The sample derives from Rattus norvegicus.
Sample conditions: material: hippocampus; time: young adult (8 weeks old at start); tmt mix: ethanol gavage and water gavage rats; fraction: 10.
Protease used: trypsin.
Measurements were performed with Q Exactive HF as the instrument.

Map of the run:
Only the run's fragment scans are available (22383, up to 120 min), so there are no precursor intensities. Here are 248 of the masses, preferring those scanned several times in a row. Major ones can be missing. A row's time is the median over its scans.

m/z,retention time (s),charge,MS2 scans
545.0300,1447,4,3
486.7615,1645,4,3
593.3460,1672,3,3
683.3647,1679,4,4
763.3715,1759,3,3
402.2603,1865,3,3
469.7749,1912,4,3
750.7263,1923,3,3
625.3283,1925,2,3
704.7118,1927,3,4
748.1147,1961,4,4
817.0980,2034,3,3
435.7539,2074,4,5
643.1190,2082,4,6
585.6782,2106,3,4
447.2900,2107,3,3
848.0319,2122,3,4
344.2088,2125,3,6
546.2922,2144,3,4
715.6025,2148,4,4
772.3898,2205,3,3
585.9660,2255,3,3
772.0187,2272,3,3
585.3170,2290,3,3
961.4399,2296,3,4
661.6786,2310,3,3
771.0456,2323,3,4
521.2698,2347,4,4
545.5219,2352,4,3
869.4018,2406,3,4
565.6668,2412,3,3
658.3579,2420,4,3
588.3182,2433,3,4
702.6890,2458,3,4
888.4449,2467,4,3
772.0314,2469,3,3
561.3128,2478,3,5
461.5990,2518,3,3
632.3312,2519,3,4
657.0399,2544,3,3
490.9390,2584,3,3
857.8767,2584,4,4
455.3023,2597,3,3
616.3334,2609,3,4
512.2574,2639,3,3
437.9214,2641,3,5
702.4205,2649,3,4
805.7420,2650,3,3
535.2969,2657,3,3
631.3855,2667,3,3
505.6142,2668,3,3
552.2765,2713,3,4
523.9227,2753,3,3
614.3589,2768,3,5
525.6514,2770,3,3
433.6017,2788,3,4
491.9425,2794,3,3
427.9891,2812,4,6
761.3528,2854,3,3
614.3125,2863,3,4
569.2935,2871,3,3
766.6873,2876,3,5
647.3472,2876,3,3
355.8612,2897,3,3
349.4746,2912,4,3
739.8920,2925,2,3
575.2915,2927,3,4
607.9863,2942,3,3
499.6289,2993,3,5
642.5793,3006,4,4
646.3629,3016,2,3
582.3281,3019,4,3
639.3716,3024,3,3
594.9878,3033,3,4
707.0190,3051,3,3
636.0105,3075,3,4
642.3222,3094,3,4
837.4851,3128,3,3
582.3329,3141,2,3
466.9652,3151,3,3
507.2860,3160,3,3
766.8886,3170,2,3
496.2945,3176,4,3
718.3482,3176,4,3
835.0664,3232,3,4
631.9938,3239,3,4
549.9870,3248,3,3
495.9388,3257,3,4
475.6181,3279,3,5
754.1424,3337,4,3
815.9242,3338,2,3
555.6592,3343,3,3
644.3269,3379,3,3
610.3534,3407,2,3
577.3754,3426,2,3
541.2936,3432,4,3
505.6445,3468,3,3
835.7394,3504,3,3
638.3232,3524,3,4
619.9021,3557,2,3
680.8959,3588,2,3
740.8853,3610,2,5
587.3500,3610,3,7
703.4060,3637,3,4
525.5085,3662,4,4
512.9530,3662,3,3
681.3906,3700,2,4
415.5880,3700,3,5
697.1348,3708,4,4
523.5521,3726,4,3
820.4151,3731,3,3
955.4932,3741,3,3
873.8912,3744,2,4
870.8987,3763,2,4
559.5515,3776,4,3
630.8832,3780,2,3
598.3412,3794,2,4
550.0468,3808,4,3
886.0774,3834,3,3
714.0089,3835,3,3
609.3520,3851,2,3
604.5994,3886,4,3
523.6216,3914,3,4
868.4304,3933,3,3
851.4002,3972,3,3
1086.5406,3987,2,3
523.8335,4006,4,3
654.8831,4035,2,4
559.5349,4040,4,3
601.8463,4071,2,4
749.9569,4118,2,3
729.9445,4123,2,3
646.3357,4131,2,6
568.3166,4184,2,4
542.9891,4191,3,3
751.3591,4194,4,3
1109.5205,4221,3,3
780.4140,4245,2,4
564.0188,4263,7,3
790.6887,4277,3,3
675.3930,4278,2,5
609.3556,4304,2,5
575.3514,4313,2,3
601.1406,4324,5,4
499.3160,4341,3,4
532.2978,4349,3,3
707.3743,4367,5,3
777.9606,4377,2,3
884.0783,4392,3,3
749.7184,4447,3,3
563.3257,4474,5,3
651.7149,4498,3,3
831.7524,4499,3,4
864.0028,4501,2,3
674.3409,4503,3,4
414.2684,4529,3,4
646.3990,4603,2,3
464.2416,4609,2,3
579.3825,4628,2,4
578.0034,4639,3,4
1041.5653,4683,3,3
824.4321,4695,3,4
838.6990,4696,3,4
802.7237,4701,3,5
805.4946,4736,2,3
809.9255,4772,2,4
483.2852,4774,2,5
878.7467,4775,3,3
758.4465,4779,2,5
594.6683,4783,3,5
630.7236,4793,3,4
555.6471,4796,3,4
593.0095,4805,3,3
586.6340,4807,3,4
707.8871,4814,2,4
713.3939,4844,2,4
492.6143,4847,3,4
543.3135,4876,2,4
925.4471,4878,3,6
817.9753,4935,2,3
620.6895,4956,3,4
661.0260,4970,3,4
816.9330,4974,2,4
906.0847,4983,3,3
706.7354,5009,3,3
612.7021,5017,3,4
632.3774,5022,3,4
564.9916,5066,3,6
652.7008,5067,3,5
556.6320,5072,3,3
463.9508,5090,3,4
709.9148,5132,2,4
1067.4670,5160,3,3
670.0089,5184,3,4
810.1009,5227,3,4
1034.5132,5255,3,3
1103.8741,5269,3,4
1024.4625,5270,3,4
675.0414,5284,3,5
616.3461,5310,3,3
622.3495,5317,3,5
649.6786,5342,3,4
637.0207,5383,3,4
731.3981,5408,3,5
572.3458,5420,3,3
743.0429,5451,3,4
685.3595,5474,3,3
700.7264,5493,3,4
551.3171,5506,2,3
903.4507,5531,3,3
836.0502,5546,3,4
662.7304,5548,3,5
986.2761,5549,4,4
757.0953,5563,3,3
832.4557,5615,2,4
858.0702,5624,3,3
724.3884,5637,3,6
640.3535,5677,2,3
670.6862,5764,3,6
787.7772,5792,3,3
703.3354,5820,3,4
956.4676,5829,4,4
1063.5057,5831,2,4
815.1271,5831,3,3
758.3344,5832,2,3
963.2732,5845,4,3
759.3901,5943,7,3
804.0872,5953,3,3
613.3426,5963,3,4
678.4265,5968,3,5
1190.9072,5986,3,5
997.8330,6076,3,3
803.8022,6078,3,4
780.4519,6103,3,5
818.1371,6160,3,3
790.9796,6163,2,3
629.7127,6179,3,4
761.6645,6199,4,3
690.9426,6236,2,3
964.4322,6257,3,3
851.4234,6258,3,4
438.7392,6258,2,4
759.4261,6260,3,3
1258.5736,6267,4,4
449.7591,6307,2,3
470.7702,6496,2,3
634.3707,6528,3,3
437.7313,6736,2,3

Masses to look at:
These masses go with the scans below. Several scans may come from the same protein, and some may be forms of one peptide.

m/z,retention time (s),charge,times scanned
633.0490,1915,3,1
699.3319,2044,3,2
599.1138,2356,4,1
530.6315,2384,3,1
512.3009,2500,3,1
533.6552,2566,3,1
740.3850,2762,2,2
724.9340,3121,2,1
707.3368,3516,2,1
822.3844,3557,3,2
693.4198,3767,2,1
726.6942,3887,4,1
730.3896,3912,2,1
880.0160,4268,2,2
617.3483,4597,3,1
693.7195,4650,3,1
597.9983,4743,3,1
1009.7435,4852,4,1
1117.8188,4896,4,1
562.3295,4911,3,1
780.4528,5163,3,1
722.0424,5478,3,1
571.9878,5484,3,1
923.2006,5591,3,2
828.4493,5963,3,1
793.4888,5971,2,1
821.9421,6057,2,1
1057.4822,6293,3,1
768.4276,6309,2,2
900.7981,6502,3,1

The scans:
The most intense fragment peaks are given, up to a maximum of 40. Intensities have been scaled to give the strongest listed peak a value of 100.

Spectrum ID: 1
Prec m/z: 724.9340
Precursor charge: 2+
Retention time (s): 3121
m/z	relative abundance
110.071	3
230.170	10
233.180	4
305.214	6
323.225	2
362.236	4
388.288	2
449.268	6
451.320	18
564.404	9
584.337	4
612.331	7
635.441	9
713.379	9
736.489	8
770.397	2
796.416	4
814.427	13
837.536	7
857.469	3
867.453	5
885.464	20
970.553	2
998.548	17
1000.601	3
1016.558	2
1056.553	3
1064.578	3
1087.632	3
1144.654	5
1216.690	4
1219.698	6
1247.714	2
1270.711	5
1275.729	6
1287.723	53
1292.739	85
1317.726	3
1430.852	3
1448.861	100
Assigned peaks: {"451.320": "y1", "564.404": "y2", "635.441": "y3", "736.489": "y4", "837.536": "y5", "1000.601": "y6", "1087.632": "y7", "362.236": "b1", "449.268": "b2", "612.331": "b3", "713.379": "b4", "814.427": "b5", "885.464": "b6", "998.548": "b7", "796.416": "b5-18", "867.453": "b6-18", "584.337": "a3", "857.469": "a6", "970.553": "a7", "1448.861": "precursor", "305.214": "whole tag"}
Top hit: (+304.21)-GSYTTALK(+304.21)
Certainty: 0.99

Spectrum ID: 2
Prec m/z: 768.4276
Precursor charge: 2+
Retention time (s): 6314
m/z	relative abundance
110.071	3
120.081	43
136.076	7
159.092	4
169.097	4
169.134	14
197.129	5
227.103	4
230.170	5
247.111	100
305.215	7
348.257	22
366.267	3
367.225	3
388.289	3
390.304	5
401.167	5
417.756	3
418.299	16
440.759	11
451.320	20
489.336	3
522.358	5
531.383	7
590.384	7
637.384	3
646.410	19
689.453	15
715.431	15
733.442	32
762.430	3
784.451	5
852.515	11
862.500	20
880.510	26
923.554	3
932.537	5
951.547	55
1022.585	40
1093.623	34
Assigned peaks: {"247.111": "y2", "418.299": "b1", "531.383": "b2", "646.410": "b3", "733.442": "b4", "880.510": "b5", "951.547": "b6", "1022.585": "b7", "1093.623": "b8", "715.431": "b4-18", "862.500": "b5-18", "390.304": "a1", "852.515": "a5", "923.554": "a6", "169.097": "int. AP", "169.134": "int. PV-28", "197.129": "int. PV", "120.081": "immonium F", "305.215": "whole tag"}
Top hit: (+304.21)-ILDSFAAAPVPM
Certainty: 0.99

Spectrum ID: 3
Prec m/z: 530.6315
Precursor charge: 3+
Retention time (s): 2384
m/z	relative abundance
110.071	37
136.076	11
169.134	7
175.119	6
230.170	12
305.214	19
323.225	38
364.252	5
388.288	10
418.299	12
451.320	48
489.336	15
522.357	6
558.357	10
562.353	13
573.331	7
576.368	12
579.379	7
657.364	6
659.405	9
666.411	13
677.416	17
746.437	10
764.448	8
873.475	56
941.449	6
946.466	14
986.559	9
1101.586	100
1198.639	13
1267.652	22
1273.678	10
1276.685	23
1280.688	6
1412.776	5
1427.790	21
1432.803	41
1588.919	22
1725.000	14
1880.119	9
Assigned peaks: {"451.320": "y1", "579.379": "y2", "666.411": "y3", "418.299": "b1", "489.336": "b2", "576.368": "b3", "677.416": "b4", "764.448": "b5", "562.353": "y2-17", "558.357": "b3-18", "659.405": "b4-18", "746.437": "b5-18", "305.214": "whole tag"}
Top hit: (+304.21)-LASTSC(+57.02)SQK(+304.21)
Certainty: 0.99

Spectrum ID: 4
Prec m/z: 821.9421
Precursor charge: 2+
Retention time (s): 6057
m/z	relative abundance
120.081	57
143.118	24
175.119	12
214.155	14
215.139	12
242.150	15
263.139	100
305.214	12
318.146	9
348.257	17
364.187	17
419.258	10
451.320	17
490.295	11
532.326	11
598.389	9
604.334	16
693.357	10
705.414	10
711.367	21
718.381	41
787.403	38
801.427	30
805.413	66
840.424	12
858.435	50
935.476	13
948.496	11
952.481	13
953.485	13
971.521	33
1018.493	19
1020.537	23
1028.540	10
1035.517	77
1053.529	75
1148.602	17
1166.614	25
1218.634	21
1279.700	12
Assigned peaks: {"263.139": "y2", "364.187": "y3", "419.258": "b1", "490.295": "b2", "604.334": "b3", "718.381": "b4", "805.413": "b5", "952.481": "b6", "1053.529": "b7", "1166.614": "b8", "1279.700": "b9", "787.403": "b5-18", "1035.517": "b7-18", "1148.602": "b8-18", "215.139": "int. TI", "120.081": "immonium F", "305.214": "whole tag", "953.485": "b6 isotope"}
Top hit: (+304.21)-NANNSFTIITPF
Certainty: 0.99

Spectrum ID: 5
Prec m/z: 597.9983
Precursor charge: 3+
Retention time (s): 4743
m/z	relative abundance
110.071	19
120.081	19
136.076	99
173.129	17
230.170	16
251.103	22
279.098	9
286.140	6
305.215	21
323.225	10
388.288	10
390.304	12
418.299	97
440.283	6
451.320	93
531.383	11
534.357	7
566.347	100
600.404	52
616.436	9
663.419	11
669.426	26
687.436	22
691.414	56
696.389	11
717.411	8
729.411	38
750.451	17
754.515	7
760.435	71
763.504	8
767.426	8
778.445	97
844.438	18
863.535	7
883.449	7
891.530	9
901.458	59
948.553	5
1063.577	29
Assigned peaks: {"451.320": "y1", "566.347": "y2", "729.411": "y3", "844.438": "y4", "901.458": "y5", "418.299": "b1", "531.383": "b2", "691.414": "b3", "778.445": "b4", "891.530": "b5", "948.553": "b6", "1063.577": "b7", "883.449": "y5-18", "760.435": "b4-18", "390.304": "a1", "663.419": "a3", "750.451": "a4", "863.535": "a5", "251.103": "int. DY-28", "279.098": "int. DY", "286.140": "int. IGD", "136.076": "immonium Y", "305.215": "whole tag"}
Top hit: (+304.21)-LLC(+57.02)SIGDYDK(+304.21)
Certainty: 0.99

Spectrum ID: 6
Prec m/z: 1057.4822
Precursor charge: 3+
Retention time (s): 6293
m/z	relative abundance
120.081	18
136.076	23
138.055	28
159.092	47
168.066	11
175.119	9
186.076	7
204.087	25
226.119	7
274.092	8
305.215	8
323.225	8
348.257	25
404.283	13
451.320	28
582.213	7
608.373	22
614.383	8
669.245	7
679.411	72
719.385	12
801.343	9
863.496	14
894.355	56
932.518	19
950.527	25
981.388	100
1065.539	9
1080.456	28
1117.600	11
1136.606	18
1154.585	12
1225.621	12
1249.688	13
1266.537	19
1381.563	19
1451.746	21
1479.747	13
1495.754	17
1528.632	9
Assigned peaks: {"175.119": "y1", "582.213": "y4", "669.245": "y5", "894.355": "y7", "981.388": "y8", "1080.456": "y9", "1266.537": "y10", "1381.563": "y11", "1528.632": "y12", "404.283": "b1", "608.373": "b3", "679.411": "b4", "863.496": "b6", "950.527": "b7", "1136.606": "b8", "1249.688": "b9", "1479.747": "b11", "932.518": "b7-18", "1451.746": "a11", "226.119": "int. PQ", "120.081": "immonium F", "136.076": "immonium Y", "159.092": "immonium W", "305.215": "whole tag"}
Top hit: (+304.21)-VGFAPSSWIDDYFDWVSPQSSC(+57.02)C(+57.02)R
Certainty: 0.99

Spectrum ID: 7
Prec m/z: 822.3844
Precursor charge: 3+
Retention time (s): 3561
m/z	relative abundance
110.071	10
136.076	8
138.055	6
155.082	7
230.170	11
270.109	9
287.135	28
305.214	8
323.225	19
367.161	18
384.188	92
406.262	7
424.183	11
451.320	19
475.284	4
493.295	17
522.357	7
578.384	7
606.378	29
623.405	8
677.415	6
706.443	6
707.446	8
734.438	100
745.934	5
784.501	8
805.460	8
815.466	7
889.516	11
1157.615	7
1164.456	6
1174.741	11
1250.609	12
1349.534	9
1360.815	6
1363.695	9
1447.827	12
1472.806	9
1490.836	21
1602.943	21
Assigned peaks: {"287.135": "y3", "384.188": "y4", "406.262": "b1", "493.295": "b2", "606.378": "b3", "734.438": "b4", "1157.615": "b9", "270.109": "y3-17", "367.161": "y4-17", "475.284": "b2-18", "578.384": "a3", "706.443": "a4", "155.082": "int. PG", "424.183": "int. PGPGD", "136.076": "immonium Y", "305.214": "whole tag"}
Top hit: (+304.21)-TSLQPGPGDSESGSYEANPPGN
Certainty: 0.90

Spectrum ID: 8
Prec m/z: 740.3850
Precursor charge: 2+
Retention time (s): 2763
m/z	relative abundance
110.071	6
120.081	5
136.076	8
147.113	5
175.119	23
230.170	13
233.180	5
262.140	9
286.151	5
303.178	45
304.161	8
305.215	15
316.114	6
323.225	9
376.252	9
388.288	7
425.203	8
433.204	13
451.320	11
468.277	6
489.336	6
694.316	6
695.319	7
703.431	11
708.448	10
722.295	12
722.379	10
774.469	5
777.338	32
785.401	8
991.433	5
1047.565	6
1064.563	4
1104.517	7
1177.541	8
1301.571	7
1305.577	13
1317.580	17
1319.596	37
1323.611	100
Assigned peaks: {"175.119": "y1", "304.161": "y2", "433.204": "y3", "777.338": "y7", "991.433": "y9", "1104.517": "y10", "376.252": "b1", "489.336": "b2", "703.431": "b4", "774.469": "b5", "1047.565": "b8", "286.151": "y2-18", "305.215": "whole tag"}
Top hit: (+304.21)-AIVDAASDEER
Certainty: 0.99

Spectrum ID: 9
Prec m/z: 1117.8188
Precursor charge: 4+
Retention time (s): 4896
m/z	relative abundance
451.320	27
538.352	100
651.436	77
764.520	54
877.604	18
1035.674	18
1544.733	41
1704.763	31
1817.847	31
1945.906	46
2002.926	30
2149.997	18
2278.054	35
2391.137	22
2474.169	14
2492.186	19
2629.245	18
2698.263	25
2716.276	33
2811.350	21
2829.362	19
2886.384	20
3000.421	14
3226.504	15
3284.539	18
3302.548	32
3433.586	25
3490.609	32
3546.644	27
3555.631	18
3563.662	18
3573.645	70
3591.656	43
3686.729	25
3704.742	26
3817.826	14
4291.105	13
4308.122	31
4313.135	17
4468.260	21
Assigned peaks: {"451.320": "y1", "538.352": "y2", "651.436": "y3", "764.520": "y4", "877.604": "y5", "1035.674": "y7", "1544.733": "b7", "1704.763": "b8", "1817.847": "b9", "1945.906": "b10", "2002.926": "b11", "2149.997": "b12", "2278.054": "b13", "2391.137": "b14", "2492.186": "b15", "2629.245": "b16", "2716.276": "b17", "2829.362": "b18", "2886.384": "b19", "3000.421": "b21", "3302.548": "b25", "3433.586": "b26", "3490.609": "b27", "3591.656": "b28", "3704.742": "b29", "3817.826": "b30", "2474.169": "b15-18", "2698.263": "b17-18", "2811.350": "b18-18", "3284.539": "b25-18", "3573.645": "b28-18", "3686.729": "b29-18", "3563.662": "a28", "4468.260": "precursor"}
Top hit: (+304.21)-K(+304.21)EC(+57.02)ENC(+57.02)DC(+57.02)LQGFQLTHSLGGGTGSGMGTLLISK(+304.21)
Certainty: 0.99

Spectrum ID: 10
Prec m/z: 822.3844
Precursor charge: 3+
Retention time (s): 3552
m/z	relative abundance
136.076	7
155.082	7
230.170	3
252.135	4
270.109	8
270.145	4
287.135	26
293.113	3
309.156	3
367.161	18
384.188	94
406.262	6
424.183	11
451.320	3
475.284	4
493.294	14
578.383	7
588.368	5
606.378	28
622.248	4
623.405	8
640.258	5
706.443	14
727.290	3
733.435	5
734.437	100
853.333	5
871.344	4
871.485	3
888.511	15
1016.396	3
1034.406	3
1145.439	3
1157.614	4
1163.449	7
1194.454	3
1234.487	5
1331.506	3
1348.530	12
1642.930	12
Same precursor as scan 7 and at about the same time. The peaks in common include that scan's b1, b2, b3, b4, b9, y3 and y4.
Assigned peaks: {"287.135": "y3", "384.188": "y4", "406.262": "b1", "493.294": "b2", "606.378": "b3", "734.437": "b4", "888.511": "b6", "1157.614": "b9", "270.109": "y3-17", "367.161": "y4-17", "475.284": "b2-18", "588.368": "b3-18", "871.485": "b6-17", "578.383": "a3", "706.443": "a4", "155.082": "int. PG", "252.135": "int. PGP", "293.113": "int. YE", "309.156": "int. NPP", "424.183": "int. PGPGD", "136.076": "immonium Y"}
Top hit: (+304.21)-TSLQPGPGDSESGSYEANPPGN
Certainty: 0.90

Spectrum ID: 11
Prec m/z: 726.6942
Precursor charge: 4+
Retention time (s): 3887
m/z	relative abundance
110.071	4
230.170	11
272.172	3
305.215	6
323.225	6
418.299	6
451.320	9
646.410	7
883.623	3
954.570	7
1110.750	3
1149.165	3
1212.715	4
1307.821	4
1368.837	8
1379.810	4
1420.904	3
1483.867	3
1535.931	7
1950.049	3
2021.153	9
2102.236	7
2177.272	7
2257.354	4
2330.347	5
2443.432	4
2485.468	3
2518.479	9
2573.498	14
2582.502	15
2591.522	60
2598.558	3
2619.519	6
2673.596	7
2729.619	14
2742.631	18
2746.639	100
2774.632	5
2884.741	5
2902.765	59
Assigned peaks: {"451.320": "y1", "883.623": "y2", "1110.750": "y4", "1368.837": "y6", "1483.867": "y7", "418.299": "b1", "646.410": "b3", "1307.821": "b6", "1420.904": "b7", "1535.931": "b8", "2021.153": "b12", "305.215": "whole tag"}
Top hit: (+304.21)-IIDK(+304.21)TQLDEENLK(+304.21)K(+304.21)
Certainty: 0.90

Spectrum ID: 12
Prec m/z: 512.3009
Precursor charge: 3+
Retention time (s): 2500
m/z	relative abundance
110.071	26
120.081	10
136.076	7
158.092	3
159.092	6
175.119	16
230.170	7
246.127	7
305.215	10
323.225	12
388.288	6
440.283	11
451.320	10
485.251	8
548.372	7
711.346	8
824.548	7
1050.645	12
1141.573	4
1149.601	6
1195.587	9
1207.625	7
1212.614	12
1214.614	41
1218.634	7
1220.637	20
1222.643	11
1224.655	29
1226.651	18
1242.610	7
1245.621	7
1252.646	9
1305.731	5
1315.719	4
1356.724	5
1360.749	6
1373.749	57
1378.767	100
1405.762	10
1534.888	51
Assigned peaks: {"175.119": "y1", "485.251": "y3", "711.346": "y5", "824.548": "b2", "1050.645": "b4", "158.092": "y1-17", "1534.888": "precursor", "120.081": "immonium F", "136.076": "immonium Y", "305.215": "whole tag"}
Top hit: (+304.21)-SK(+304.21)PEYFR
Certainty: 0.85
Next best: something unlisted 0.15

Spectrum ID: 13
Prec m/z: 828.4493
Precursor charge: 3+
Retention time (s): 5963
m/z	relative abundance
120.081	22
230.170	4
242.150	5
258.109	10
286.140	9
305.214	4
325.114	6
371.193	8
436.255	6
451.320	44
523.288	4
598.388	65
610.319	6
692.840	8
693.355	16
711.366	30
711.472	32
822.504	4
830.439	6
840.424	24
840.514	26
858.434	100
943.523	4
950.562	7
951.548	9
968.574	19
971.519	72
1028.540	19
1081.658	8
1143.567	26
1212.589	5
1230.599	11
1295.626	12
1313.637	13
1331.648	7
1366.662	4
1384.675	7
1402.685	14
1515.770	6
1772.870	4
Assigned peaks: {"451.320": "y1", "598.388": "y2", "711.472": "y3", "840.514": "y4", "968.574": "y5", "1081.658": "y6", "436.255": "b1", "523.288": "b2", "610.319": "b3", "711.366": "b4", "858.434": "b5", "971.519": "b6", "1028.540": "b7", "1143.567": "b8", "1230.599": "b9", "1331.648": "b10", "1402.685": "b11", "1515.770": "b12", "1772.870": "b14", "822.504": "y4-18", "950.562": "y5-18", "951.548": "y5-17", "693.355": "b4-18", "840.424": "b5-18", "1212.589": "b9-18", "1313.637": "b10-18", "1384.675": "b11-18", "830.439": "a5", "943.523": "a6", "242.150": "int. IQ", "258.109": "int. QE", "286.140": "int. IGN(+0.98)", "371.193": "int. IQE", "120.081": "immonium F", "305.214": "whole tag"}
Top hit: (+304.21)-MSSTFIGN(+0.98)STAIQELFK(+304.21)
Certainty: 0.99

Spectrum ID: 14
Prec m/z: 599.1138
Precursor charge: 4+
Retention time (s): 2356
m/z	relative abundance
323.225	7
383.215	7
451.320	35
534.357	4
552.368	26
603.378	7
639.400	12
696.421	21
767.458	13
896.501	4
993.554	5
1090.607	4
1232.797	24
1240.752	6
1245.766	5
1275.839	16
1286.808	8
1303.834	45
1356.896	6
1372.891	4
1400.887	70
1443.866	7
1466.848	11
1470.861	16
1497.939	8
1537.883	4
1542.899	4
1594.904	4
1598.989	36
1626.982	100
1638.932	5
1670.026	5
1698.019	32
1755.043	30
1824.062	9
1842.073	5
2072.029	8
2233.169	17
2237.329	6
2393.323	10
Assigned peaks: {"451.320": "y1", "552.368": "y2", "639.400": "y3", "696.421": "y4", "767.458": "y5", "896.501": "y6", "993.554": "y7", "1090.607": "y8", "1232.797": "b5", "1303.834": "b6", "1400.887": "b7", "1497.939": "b8", "1626.982": "b9", "1698.019": "b10", "1755.043": "b11", "1842.073": "b12", "534.357": "y2-18", "1286.808": "b6-17", "1824.062": "b12-18", "1275.839": "a6", "1372.891": "a7", "1598.989": "a9", "1670.026": "a10"}
Top hit: (+304.21)-K(+304.21)RPLEAPPEAGSTK(+304.21)
Certainty: 0.99

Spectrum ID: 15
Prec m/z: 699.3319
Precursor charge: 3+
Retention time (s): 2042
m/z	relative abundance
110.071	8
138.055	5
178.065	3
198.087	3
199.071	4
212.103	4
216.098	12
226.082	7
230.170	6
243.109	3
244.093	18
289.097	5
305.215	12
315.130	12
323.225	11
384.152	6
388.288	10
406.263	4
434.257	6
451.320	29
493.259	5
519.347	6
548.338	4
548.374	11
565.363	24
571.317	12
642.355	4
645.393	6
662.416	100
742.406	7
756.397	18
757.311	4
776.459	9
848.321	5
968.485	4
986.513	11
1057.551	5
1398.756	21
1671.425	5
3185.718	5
Assigned peaks: {"451.320": "y1", "565.363": "y2", "662.416": "y3", "776.459": "y4", "244.093": "b2", "315.130": "b3", "848.321": "b8", "548.338": "y2-17", "645.393": "y3-17", "226.082": "b2-18", "384.152": "b4-18", "216.098": "a2", "212.103": "int. NP", "243.109": "int. QN", "289.097": "int. QC(+57.02)", "305.215": "whole tag"}
Top hit: NEASASQC(+57.02)IAC(+57.02)QNPNK(+304.21)
Certainty: 0.90

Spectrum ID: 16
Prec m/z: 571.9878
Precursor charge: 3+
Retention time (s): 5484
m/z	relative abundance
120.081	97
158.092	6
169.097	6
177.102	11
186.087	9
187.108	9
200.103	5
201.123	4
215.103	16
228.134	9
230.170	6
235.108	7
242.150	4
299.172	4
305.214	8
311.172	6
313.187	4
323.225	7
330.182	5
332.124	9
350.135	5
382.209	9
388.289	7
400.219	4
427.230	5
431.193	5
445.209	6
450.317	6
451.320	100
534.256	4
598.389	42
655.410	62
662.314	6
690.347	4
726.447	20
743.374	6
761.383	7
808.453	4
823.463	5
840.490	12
Assigned peaks: {"451.320": "y1", "598.389": "y2", "655.410": "y3", "726.447": "y4", "840.490": "y5", "215.103": "b2", "690.347": "b7", "761.383": "b8", "823.463": "y5-17", "431.193": "b4-18", "743.374": "b8-18", "187.108": "a2", "158.092": "int. NA-28", "186.087": "int. NA", "200.103": "int. AGA", "201.123": "int. SL", "228.134": "int. LN", "235.108": "int. FS", "242.150": "int. LAG", "299.172": "int. ALN", "313.187": "int. LAGA", "332.124": "int. DFS-18", "350.135": "int. DFS", "120.081": "immonium F", "305.214": "whole tag"}
Top hit: VDFSLAGALNAGFK(+304.21)
Certainty: 0.99

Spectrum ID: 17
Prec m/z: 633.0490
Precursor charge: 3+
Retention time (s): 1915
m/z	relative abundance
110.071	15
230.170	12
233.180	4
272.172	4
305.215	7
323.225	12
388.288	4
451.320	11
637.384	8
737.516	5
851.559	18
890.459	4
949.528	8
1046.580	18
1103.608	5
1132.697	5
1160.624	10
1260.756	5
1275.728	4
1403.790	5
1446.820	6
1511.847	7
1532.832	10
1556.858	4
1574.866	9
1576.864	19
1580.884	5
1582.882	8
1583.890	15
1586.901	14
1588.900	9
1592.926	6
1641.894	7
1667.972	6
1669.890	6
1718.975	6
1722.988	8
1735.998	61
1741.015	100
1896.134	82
Assigned peaks: {"451.320": "y1", "637.384": "y3", "949.528": "y6", "1046.580": "y7", "1103.608": "y8", "1160.624": "y9", "737.516": "b1", "851.559": "b3", "1132.697": "b6", "1260.756": "b7", "1446.820": "b9", "305.215": "whole tag"}
Top hit: (+304.21)-K(+304.21)GGPPSQGEK(+304.21)
Certainty: 0.99

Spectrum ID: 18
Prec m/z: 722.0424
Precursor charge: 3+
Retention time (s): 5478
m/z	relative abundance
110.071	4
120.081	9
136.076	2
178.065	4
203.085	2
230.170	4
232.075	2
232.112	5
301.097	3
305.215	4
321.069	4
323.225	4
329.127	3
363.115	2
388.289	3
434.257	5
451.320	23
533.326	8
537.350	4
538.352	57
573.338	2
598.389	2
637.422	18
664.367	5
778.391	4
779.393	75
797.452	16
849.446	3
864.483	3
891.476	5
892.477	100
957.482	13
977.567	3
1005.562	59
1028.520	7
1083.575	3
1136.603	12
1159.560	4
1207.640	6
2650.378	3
Assigned peaks: {"451.320": "y1", "538.352": "y2", "637.422": "y3", "797.452": "y4", "957.482": "y5", "1028.520": "y6", "1159.560": "y7", "434.257": "b1", "533.326": "b2", "664.367": "b3", "779.393": "b4", "892.477": "b5", "1005.562": "b6", "1136.603": "b7", "1207.640": "b8", "864.483": "a5", "977.567": "a6", "203.085": "int. MA", "232.075": "int. AC(+57.02)", "321.069": "int. C(+57.02)C(+57.02)", "363.115": "int. MAC(+57.02)", "305.215": "whole tag"}
Top hit: (+304.21)-EVMDLIMAC(+57.02)C(+57.02)VSK(+304.21)
Certainty: 0.99

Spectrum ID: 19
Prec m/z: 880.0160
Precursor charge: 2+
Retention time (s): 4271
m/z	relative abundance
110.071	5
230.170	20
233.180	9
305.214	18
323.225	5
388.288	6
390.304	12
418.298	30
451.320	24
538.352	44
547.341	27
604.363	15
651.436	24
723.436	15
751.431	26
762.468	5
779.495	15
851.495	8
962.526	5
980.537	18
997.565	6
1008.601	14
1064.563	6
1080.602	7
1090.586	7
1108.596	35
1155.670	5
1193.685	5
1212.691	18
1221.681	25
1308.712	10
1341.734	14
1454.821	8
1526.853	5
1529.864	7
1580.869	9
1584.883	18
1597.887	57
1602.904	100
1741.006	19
Assigned peaks: {"451.320": "y1", "538.352": "y2", "651.436": "y3", "779.495": "y4", "1008.601": "y6", "1155.670": "y7", "1212.691": "y8", "1341.734": "y9", "418.298": "b1", "547.341": "b2", "604.363": "b3", "751.431": "b4", "980.537": "b6", "1108.596": "b7", "1221.681": "b8", "1308.712": "b9", "762.468": "y4-17", "962.526": "b6-18", "1090.586": "b7-18", "390.304": "a1", "723.436": "a4", "1080.602": "a7", "1193.685": "a8", "305.214": "whole tag"}
Top hit: (+304.21)-LEGFQTQISK(+304.21)
Certainty: 0.99

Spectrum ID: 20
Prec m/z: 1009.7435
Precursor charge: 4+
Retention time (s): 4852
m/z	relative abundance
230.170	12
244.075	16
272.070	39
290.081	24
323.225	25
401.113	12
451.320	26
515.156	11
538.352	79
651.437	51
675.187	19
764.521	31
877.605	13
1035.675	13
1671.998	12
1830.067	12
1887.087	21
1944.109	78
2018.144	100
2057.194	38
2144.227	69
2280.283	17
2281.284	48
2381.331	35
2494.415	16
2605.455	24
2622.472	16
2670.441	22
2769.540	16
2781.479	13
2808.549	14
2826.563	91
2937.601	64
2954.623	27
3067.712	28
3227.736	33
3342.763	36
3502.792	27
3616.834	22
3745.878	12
Against scan 9, this peptide measures about 432.30 Da lighter. Shared peaks include that scan's y1, y2, y3, y4, y5 and y7.
Assigned peaks: {"451.320": "y1", "538.352": "y2", "651.437": "y3", "764.521": "y4", "877.605": "y5", "1035.675": "y7"}
Top hit: (+304.21)-EC(+57.02)ENC(+57.02)DC(+57.02)LQGFQLTHSLGGGTGSGMGTLLISK(+304.21)
Certainty: 0.60
Next best: something unlisted 0.40

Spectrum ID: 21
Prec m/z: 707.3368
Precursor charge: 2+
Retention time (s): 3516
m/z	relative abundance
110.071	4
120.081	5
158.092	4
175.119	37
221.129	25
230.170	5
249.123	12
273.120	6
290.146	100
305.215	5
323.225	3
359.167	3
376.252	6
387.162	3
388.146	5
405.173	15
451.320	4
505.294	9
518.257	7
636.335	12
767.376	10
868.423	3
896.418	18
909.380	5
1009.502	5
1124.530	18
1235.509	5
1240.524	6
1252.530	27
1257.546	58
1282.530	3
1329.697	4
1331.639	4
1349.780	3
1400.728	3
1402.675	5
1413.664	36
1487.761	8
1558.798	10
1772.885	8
Assigned peaks: {"175.119": "y1", "290.146": "y2", "405.173": "y3", "518.257": "y4", "909.380": "y7", "376.252": "b1", "505.294": "b2", "636.335": "b3", "767.376": "b4", "896.418": "b5", "1009.502": "b6", "1124.530": "b7", "158.092": "y1-17", "273.120": "y2-17", "387.162": "y3-18", "388.146": "y3-17", "868.423": "a5", "1413.664": "precursor", "305.215": "whole tag"}
Top hit: (+304.21)-AEMMELN(+0.98)DR
Certainty: 0.99

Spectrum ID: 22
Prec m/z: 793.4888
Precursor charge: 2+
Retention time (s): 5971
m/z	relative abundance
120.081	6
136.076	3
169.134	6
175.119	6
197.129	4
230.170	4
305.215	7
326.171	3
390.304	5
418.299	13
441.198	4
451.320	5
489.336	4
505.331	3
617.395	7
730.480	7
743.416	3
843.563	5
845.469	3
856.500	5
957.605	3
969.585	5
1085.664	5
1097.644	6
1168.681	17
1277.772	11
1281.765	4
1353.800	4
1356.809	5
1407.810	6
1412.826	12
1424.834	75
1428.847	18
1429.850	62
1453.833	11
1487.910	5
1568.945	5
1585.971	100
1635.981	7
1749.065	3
Assigned peaks: {"175.119": "y1", "743.416": "y6", "856.500": "y7", "969.585": "y8", "1097.644": "y9", "1168.681": "y10", "418.299": "b1", "489.336": "b2", "617.395": "b3", "730.480": "b4", "843.563": "b5", "957.605": "b6", "1085.664": "b7", "390.304": "a1", "1585.971": "precursor", "305.215": "whole tag"}
Top hit: (+304.21)-LAQLLNQVLNR
Certainty: 0.99

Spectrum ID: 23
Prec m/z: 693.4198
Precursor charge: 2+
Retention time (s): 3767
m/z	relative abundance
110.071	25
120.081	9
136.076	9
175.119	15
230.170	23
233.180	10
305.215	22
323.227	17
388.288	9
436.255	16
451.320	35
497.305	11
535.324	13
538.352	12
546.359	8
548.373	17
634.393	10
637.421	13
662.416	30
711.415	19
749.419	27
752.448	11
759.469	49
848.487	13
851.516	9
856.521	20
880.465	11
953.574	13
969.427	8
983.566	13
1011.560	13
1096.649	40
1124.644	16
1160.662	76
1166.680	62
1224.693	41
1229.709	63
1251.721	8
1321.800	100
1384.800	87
Assigned peaks: {"451.320": "y1", "538.352": "y2", "637.421": "y3", "752.448": "y4", "851.516": "y5", "436.255": "b1", "535.324": "b2", "634.393": "b3", "749.419": "b4", "848.487": "b5", "305.215": "whole tag"}
Top hit: (+304.21)-MVVDVSK(+304.21)
Certainty: 0.99

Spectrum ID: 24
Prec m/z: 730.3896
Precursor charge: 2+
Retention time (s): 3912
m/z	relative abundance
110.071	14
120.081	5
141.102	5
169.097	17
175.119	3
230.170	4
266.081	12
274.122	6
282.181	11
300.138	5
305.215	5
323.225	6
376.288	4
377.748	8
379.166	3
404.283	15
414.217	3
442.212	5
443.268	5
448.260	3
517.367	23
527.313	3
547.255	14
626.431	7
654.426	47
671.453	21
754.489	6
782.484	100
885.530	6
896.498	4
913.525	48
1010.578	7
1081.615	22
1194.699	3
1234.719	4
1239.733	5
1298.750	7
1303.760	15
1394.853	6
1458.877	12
Assigned peaks: {"266.081": "y2", "379.166": "y3", "547.255": "y5", "404.283": "b1", "517.367": "b2", "654.426": "b3", "782.484": "b4", "913.525": "b5", "1010.578": "b6", "1081.615": "b7", "1194.699": "b8", "896.498": "b5-17", "448.260": "b5-18^2+", "376.288": "a1", "626.431": "a3", "754.489": "a4", "885.530": "a5", "141.102": "int. PA-28", "169.097": "int. PA", "274.122": "int. LC(+57.02)", "282.181": "int. PAL", "300.138": "int. MPA", "442.212": "int. PALC(+57.02)", "110.071": "immonium H", "305.215": "whole tag"}
Top hit: (+304.21)-VLHQMPALC(+57.02)S
Certainty: 0.99

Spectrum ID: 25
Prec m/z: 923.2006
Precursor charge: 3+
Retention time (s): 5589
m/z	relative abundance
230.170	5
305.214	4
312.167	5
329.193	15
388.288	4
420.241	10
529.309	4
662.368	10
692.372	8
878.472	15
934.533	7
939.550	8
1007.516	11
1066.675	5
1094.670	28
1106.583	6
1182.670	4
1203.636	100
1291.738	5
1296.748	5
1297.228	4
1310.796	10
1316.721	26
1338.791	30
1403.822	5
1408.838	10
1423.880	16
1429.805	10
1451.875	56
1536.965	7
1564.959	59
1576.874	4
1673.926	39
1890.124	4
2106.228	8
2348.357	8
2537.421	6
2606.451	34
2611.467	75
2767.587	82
Assigned peaks: {"329.193": "y3", "529.309": "y5", "692.372": "y6", "878.472": "y8", "1007.516": "y9", "1106.583": "y10", "1203.636": "y11", "1316.721": "y12", "1429.805": "y13", "1576.874": "y14", "1673.926": "y15", "2106.228": "y16", "2348.357": "y18", "420.241": "b1", "662.368": "b3", "1094.670": "b4", "1338.791": "b6", "1451.875": "b7", "1564.959": "b8", "1890.124": "b11", "312.167": "y3-17", "1066.675": "a4", "1310.796": "a6", "1423.880": "a7", "1536.965": "a8", "2767.587": "precursor", "305.214": "whole tag"}
Top hit: (+304.21)-DLEK(+304.21)PFLLPVESVYSIPGR
Certainty: 0.99

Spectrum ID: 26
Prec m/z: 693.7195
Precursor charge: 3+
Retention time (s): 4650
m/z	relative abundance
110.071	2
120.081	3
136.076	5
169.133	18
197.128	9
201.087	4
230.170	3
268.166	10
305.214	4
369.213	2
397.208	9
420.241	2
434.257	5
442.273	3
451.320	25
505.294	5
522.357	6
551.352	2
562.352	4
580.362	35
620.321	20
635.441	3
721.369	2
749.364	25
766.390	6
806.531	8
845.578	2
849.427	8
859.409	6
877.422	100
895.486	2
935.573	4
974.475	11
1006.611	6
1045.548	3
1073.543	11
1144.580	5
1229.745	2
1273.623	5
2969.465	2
Assigned peaks: {"451.320": "y1", "580.362": "y2", "806.531": "y4", "935.573": "y5", "1006.611": "y6", "434.257": "b1", "505.294": "b2", "620.321": "b3", "749.364": "b4", "877.422": "b5", "974.475": "b6", "1073.543": "b7", "1144.580": "b8", "1273.623": "b9", "562.352": "y2-18", "859.409": "b5-18", "721.369": "a4", "849.427": "a5", "1045.548": "a7", "169.133": "int. PV-28", "197.128": "int. PV", "201.087": "int. AE", "268.166": "int. PVA", "397.208": "int. PVAE", "305.214": "whole tag"}
Top hit: (+304.21)-EADEQPVAELIEK(+304.21)
Certainty: 0.99

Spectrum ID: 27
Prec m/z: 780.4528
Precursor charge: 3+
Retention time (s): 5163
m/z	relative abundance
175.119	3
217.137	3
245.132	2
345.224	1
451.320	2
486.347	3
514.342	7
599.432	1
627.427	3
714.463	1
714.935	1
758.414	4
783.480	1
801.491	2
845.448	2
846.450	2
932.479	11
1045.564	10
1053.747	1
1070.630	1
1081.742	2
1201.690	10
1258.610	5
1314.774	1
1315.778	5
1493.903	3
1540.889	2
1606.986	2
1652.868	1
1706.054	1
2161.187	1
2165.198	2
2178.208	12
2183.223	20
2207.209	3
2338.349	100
Assigned peaks: {"175.119": "y1", "345.224": "y3", "846.450": "y7", "1258.610": "y11", "1652.868": "y15", "1081.742": "b7", "1493.903": "b11", "1606.986": "b12", "1706.054": "b13", "1053.747": "a7"}
Top hit: (+304.21)-ILRPALLPGEEIVC(+57.02)EGLR
Certainty: 0.90

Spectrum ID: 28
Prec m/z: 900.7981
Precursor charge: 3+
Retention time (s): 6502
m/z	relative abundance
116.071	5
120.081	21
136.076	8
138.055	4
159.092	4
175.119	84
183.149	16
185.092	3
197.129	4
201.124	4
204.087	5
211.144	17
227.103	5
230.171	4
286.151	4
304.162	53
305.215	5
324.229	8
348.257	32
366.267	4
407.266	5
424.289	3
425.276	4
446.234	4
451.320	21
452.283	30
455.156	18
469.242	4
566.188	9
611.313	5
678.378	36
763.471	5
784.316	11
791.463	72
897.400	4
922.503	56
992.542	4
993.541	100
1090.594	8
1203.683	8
Assigned peaks: {"175.119": "y1", "304.162": "y2", "455.156": "y3", "784.316": "y6", "897.400": "y7", "452.283": "b1", "678.378": "b3", "791.463": "b4", "922.503": "b5", "993.541": "b6", "1090.594": "b7", "1203.683": "b8", "286.151": "y2-18", "566.188": "y4-18", "424.289": "a1", "763.471": "a4", "183.149": "int. PL-28", "201.124": "int. SI", "211.144": "int. PL", "227.103": "int. PE", "324.229": "int. PLL", "425.276": "int. PLLT", "120.081": "immonium F", "305.215": "whole tag"}
Top hit: (+304.21)-FPEIMAPLLTSIDAISLEC(+47.98)ER
Certainty: 0.90

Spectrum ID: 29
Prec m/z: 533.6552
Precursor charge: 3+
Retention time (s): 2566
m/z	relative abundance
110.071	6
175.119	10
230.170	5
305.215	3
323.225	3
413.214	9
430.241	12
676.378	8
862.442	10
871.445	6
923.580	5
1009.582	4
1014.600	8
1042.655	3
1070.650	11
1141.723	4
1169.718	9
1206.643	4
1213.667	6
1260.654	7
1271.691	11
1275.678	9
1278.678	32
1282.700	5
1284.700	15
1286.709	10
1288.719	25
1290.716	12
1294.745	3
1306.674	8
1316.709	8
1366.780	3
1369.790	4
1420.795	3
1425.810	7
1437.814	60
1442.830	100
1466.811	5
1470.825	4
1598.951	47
Assigned peaks: {"175.119": "y1", "430.241": "y4", "676.378": "y6", "862.442": "y8", "923.580": "b3", "1070.650": "b4", "1169.718": "b5", "413.214": "y4-17", "1042.655": "a4", "1141.723": "a5", "1598.951": "precursor", "305.215": "whole tag"}
Top hit: (+304.21)-K(+304.21)GEFVPGTR
Certainty: 0.90

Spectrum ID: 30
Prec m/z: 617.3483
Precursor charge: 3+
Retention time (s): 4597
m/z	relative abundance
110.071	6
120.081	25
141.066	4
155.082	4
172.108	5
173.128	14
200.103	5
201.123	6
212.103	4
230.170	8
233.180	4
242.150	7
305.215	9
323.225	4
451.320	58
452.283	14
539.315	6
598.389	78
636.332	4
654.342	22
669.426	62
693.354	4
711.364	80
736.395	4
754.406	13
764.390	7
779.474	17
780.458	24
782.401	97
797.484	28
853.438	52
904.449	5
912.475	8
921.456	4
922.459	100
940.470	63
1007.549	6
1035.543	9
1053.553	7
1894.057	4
Assigned peaks: {"451.320": "y1", "598.389": "y2", "669.426": "y3", "797.484": "y4", "452.283": "b1", "539.315": "b2", "654.342": "b3", "711.364": "b4", "782.401": "b5", "853.438": "b6", "940.470": "b7", "1053.553": "b8", "779.474": "y4-18", "780.458": "y4-17", "636.332": "b3-18", "693.354": "b4-18", "764.390": "b5-18", "922.459": "b7-18", "1035.543": "b8-18", "754.406": "a5", "912.475": "a7", "172.108": "int. QA-28", "173.128": "int. SI-28", "200.103": "int. QA", "201.123": "int. SI", "242.150": "int. IQ", "120.081": "immonium F", "305.215": "whole tag"}
Top hit: (+304.21)-FSDGAASIQAFK(+304.21)
Certainty: 0.99

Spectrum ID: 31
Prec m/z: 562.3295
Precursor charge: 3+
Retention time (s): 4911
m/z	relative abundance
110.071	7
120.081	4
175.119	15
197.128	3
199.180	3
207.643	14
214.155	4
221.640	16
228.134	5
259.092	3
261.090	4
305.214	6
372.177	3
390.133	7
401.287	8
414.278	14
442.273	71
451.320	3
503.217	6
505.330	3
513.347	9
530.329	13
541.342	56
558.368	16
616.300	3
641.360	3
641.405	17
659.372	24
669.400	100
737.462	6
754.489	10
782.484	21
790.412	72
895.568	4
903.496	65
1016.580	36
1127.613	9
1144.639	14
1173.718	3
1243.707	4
Assigned peaks: {"175.119": "y1", "401.287": "y3", "530.329": "y4", "659.372": "y5", "790.412": "y6", "903.496": "y7", "1016.580": "y8", "1144.639": "y9", "1243.707": "y10", "442.273": "b1", "221.640": "b1^2+", "541.342": "b2", "669.400": "b3", "782.484": "b4", "895.568": "b5", "641.360": "y5-18", "1127.613": "y9-17", "414.278": "a1", "513.347": "a2", "641.405": "a3", "754.489": "a4", "228.134": "int. VQ", "259.092": "int. EE", "261.090": "int. ME", "372.177": "int. EEL", "390.133": "int. MEE", "503.217": "int. IMEE", "110.071": "immonium H", "305.214": "whole tag"}
Top hit: (+304.21)-HVQIIMEELLR
Certainty: 0.99

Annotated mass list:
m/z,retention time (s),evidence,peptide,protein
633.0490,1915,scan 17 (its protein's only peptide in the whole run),(+304.21)-K(+304.21)GGPPSQGEK(+304.21),Rrs1 (rests on one peptide)
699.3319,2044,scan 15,NEASASQC(+57.02)IAC(+57.02)QNPNK(+304.21),Ranbp2
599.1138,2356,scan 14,(+304.21)-K(+304.21)RPLEAPPEAGSTK(+304.21),Nova1
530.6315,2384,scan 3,(+304.21)-LASTSC(+57.02)SQK(+304.21),Tacc1
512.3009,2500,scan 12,(+304.21)-SK(+304.21)PEYFR,Sbf2
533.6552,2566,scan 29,(+304.21)-K(+304.21)GEFVPGTR,Nova1
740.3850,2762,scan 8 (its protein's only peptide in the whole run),(+304.21)-AIVDAASDEER,Hpf1 (rests on one peptide)
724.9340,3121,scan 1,(+304.21)-GSYTTALK(+304.21),Skic3
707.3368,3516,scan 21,(+304.21)-AEMMELN(+0.98)DR,Gfap
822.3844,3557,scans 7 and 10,(+304.21)-TSLQPGPGDSESGSYEANPPGN,Dgkh
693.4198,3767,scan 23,(+304.21)-MVVDVSK(+304.21),Dip2b
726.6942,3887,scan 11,(+304.21)-IIDK(+304.21)TQLDEENLK(+304.21)K(+304.21),Sik3
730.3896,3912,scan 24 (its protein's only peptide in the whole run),(+304.21)-VLHQMPALC(+57.02)S,Nubp2 (rests on one peptide)
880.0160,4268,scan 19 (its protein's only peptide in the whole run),(+304.21)-LEGFQTQISK(+304.21),Psme1 (rests on one peptide)
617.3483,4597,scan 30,(+304.21)-FSDGAASIQAFK(+304.21),Sik3
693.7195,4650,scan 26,(+304.21)-EADEQPVAELIEK(+304.21),Tacc1
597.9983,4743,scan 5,(+304.21)-LLC(+57.02)SIGDYDK(+304.21),Skic3
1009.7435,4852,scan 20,(+304.21)-EC(+57.02)ENC(+57.02)DC(+57.02)LQGFQLTHSLGGGTGSGMGTLLISK(+304.21) (uncertain),"Tubb3, if the peptide is right"
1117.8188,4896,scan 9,(+304.21)-K(+304.21)EC(+57.02)ENC(+57.02)DC(+57.02)LQGFQLTHSLGGGTGSGMGTLLISK(+304.21),Tubb3
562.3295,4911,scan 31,(+304.21)-HVQIIMEELLR,Dock1
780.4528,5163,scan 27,(+304.21)-ILRPALLPGEEIVC(+57.02)EGLR,Sbf2
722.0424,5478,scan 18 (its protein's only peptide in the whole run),(+304.21)-EVMDLIMAC(+57.02)C(+57.02)VSK(+304.21),Xpo5 (rests on one peptide)
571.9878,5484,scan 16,VDFSLAGALNAGFK(+304.21),Gfap
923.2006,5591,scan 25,(+304.21)-DLEK(+304.21)PFLLPVESVYSIPGR,Tufm
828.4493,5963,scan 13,(+304.21)-MSSTFIGN(+0.98)STAIQELFK(+304.21),Tubb3
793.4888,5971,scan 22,(+304.21)-LAQLLNQVLNR,Rnf123
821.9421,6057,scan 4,(+304.21)-NANNSFTIITPF,Dgkh
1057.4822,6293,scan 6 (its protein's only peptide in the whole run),(+304.21)-VGFAPSSWIDDYFDWVSPQSSC(+57.02)C(+57.02)R,Npc1 (rests on one peptide)
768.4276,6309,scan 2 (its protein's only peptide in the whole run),(+304.21)-ILDSFAAAPVPM,Son (rests on one peptide)
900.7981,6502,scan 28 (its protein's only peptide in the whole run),(+304.21)-FPEIMAPLLTSIDAISLEC(+47.98)ER,Mvk (rests on one peptide)

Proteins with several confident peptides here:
- Scans 1 and 5: 2 peptides of SKI3 subunit of superkiller complex (Skic3, D3ZL50). These scans cover residues 612-619 and 1029-1038 of its 1563 residues.
- Scans 3 and 26: 2 peptides of Transforming, acidic coiled-coil containing protein 1 (Tacc1, A0ABK0LGK2). These scans cover residues 118-130 and 526-534 of its 793 residues.
- Scans 4, 7 and 10: 2 peptides of Diacylglycerol kinase (Dgkh, A0A8I5ZJG9). These scans cover residues 313-324 and 1328-1349 of its 1349 residues.
- Scans 9 and 13: 2 peptides of Tubulin beta-3 chain (Tubb3, Q4QRB4). These scans cover residues 122-154 and 363-379 of its 450 residues. Scan 20 may belong here too.
- Scans 11 and 30: 2 peptides of Serine/threonine-protein kinase SIK3 (Sik3, M0RD40). These scans cover residues 96-109 and 673-684 of its 1369 residues.
- Scans 12 and 27: 2 peptides of SET binding factor 2 (Sbf2, A0A8I6A009). These scans cover residues 871-888 and 1131-1137 of its 1904 residues.
- Scans 14 and 29: 2 peptides of RNA-binding protein Nova-1 (Nova1, Q80WA4). These scans cover residues 26-39 and 435-443 of its 474 residues.
- Scans 16 and 21: 2 peptides of Glial fibrillary acidic protein (Gfap, P47819). These scans cover residues 48-61 and 69-77 of its 430 residues.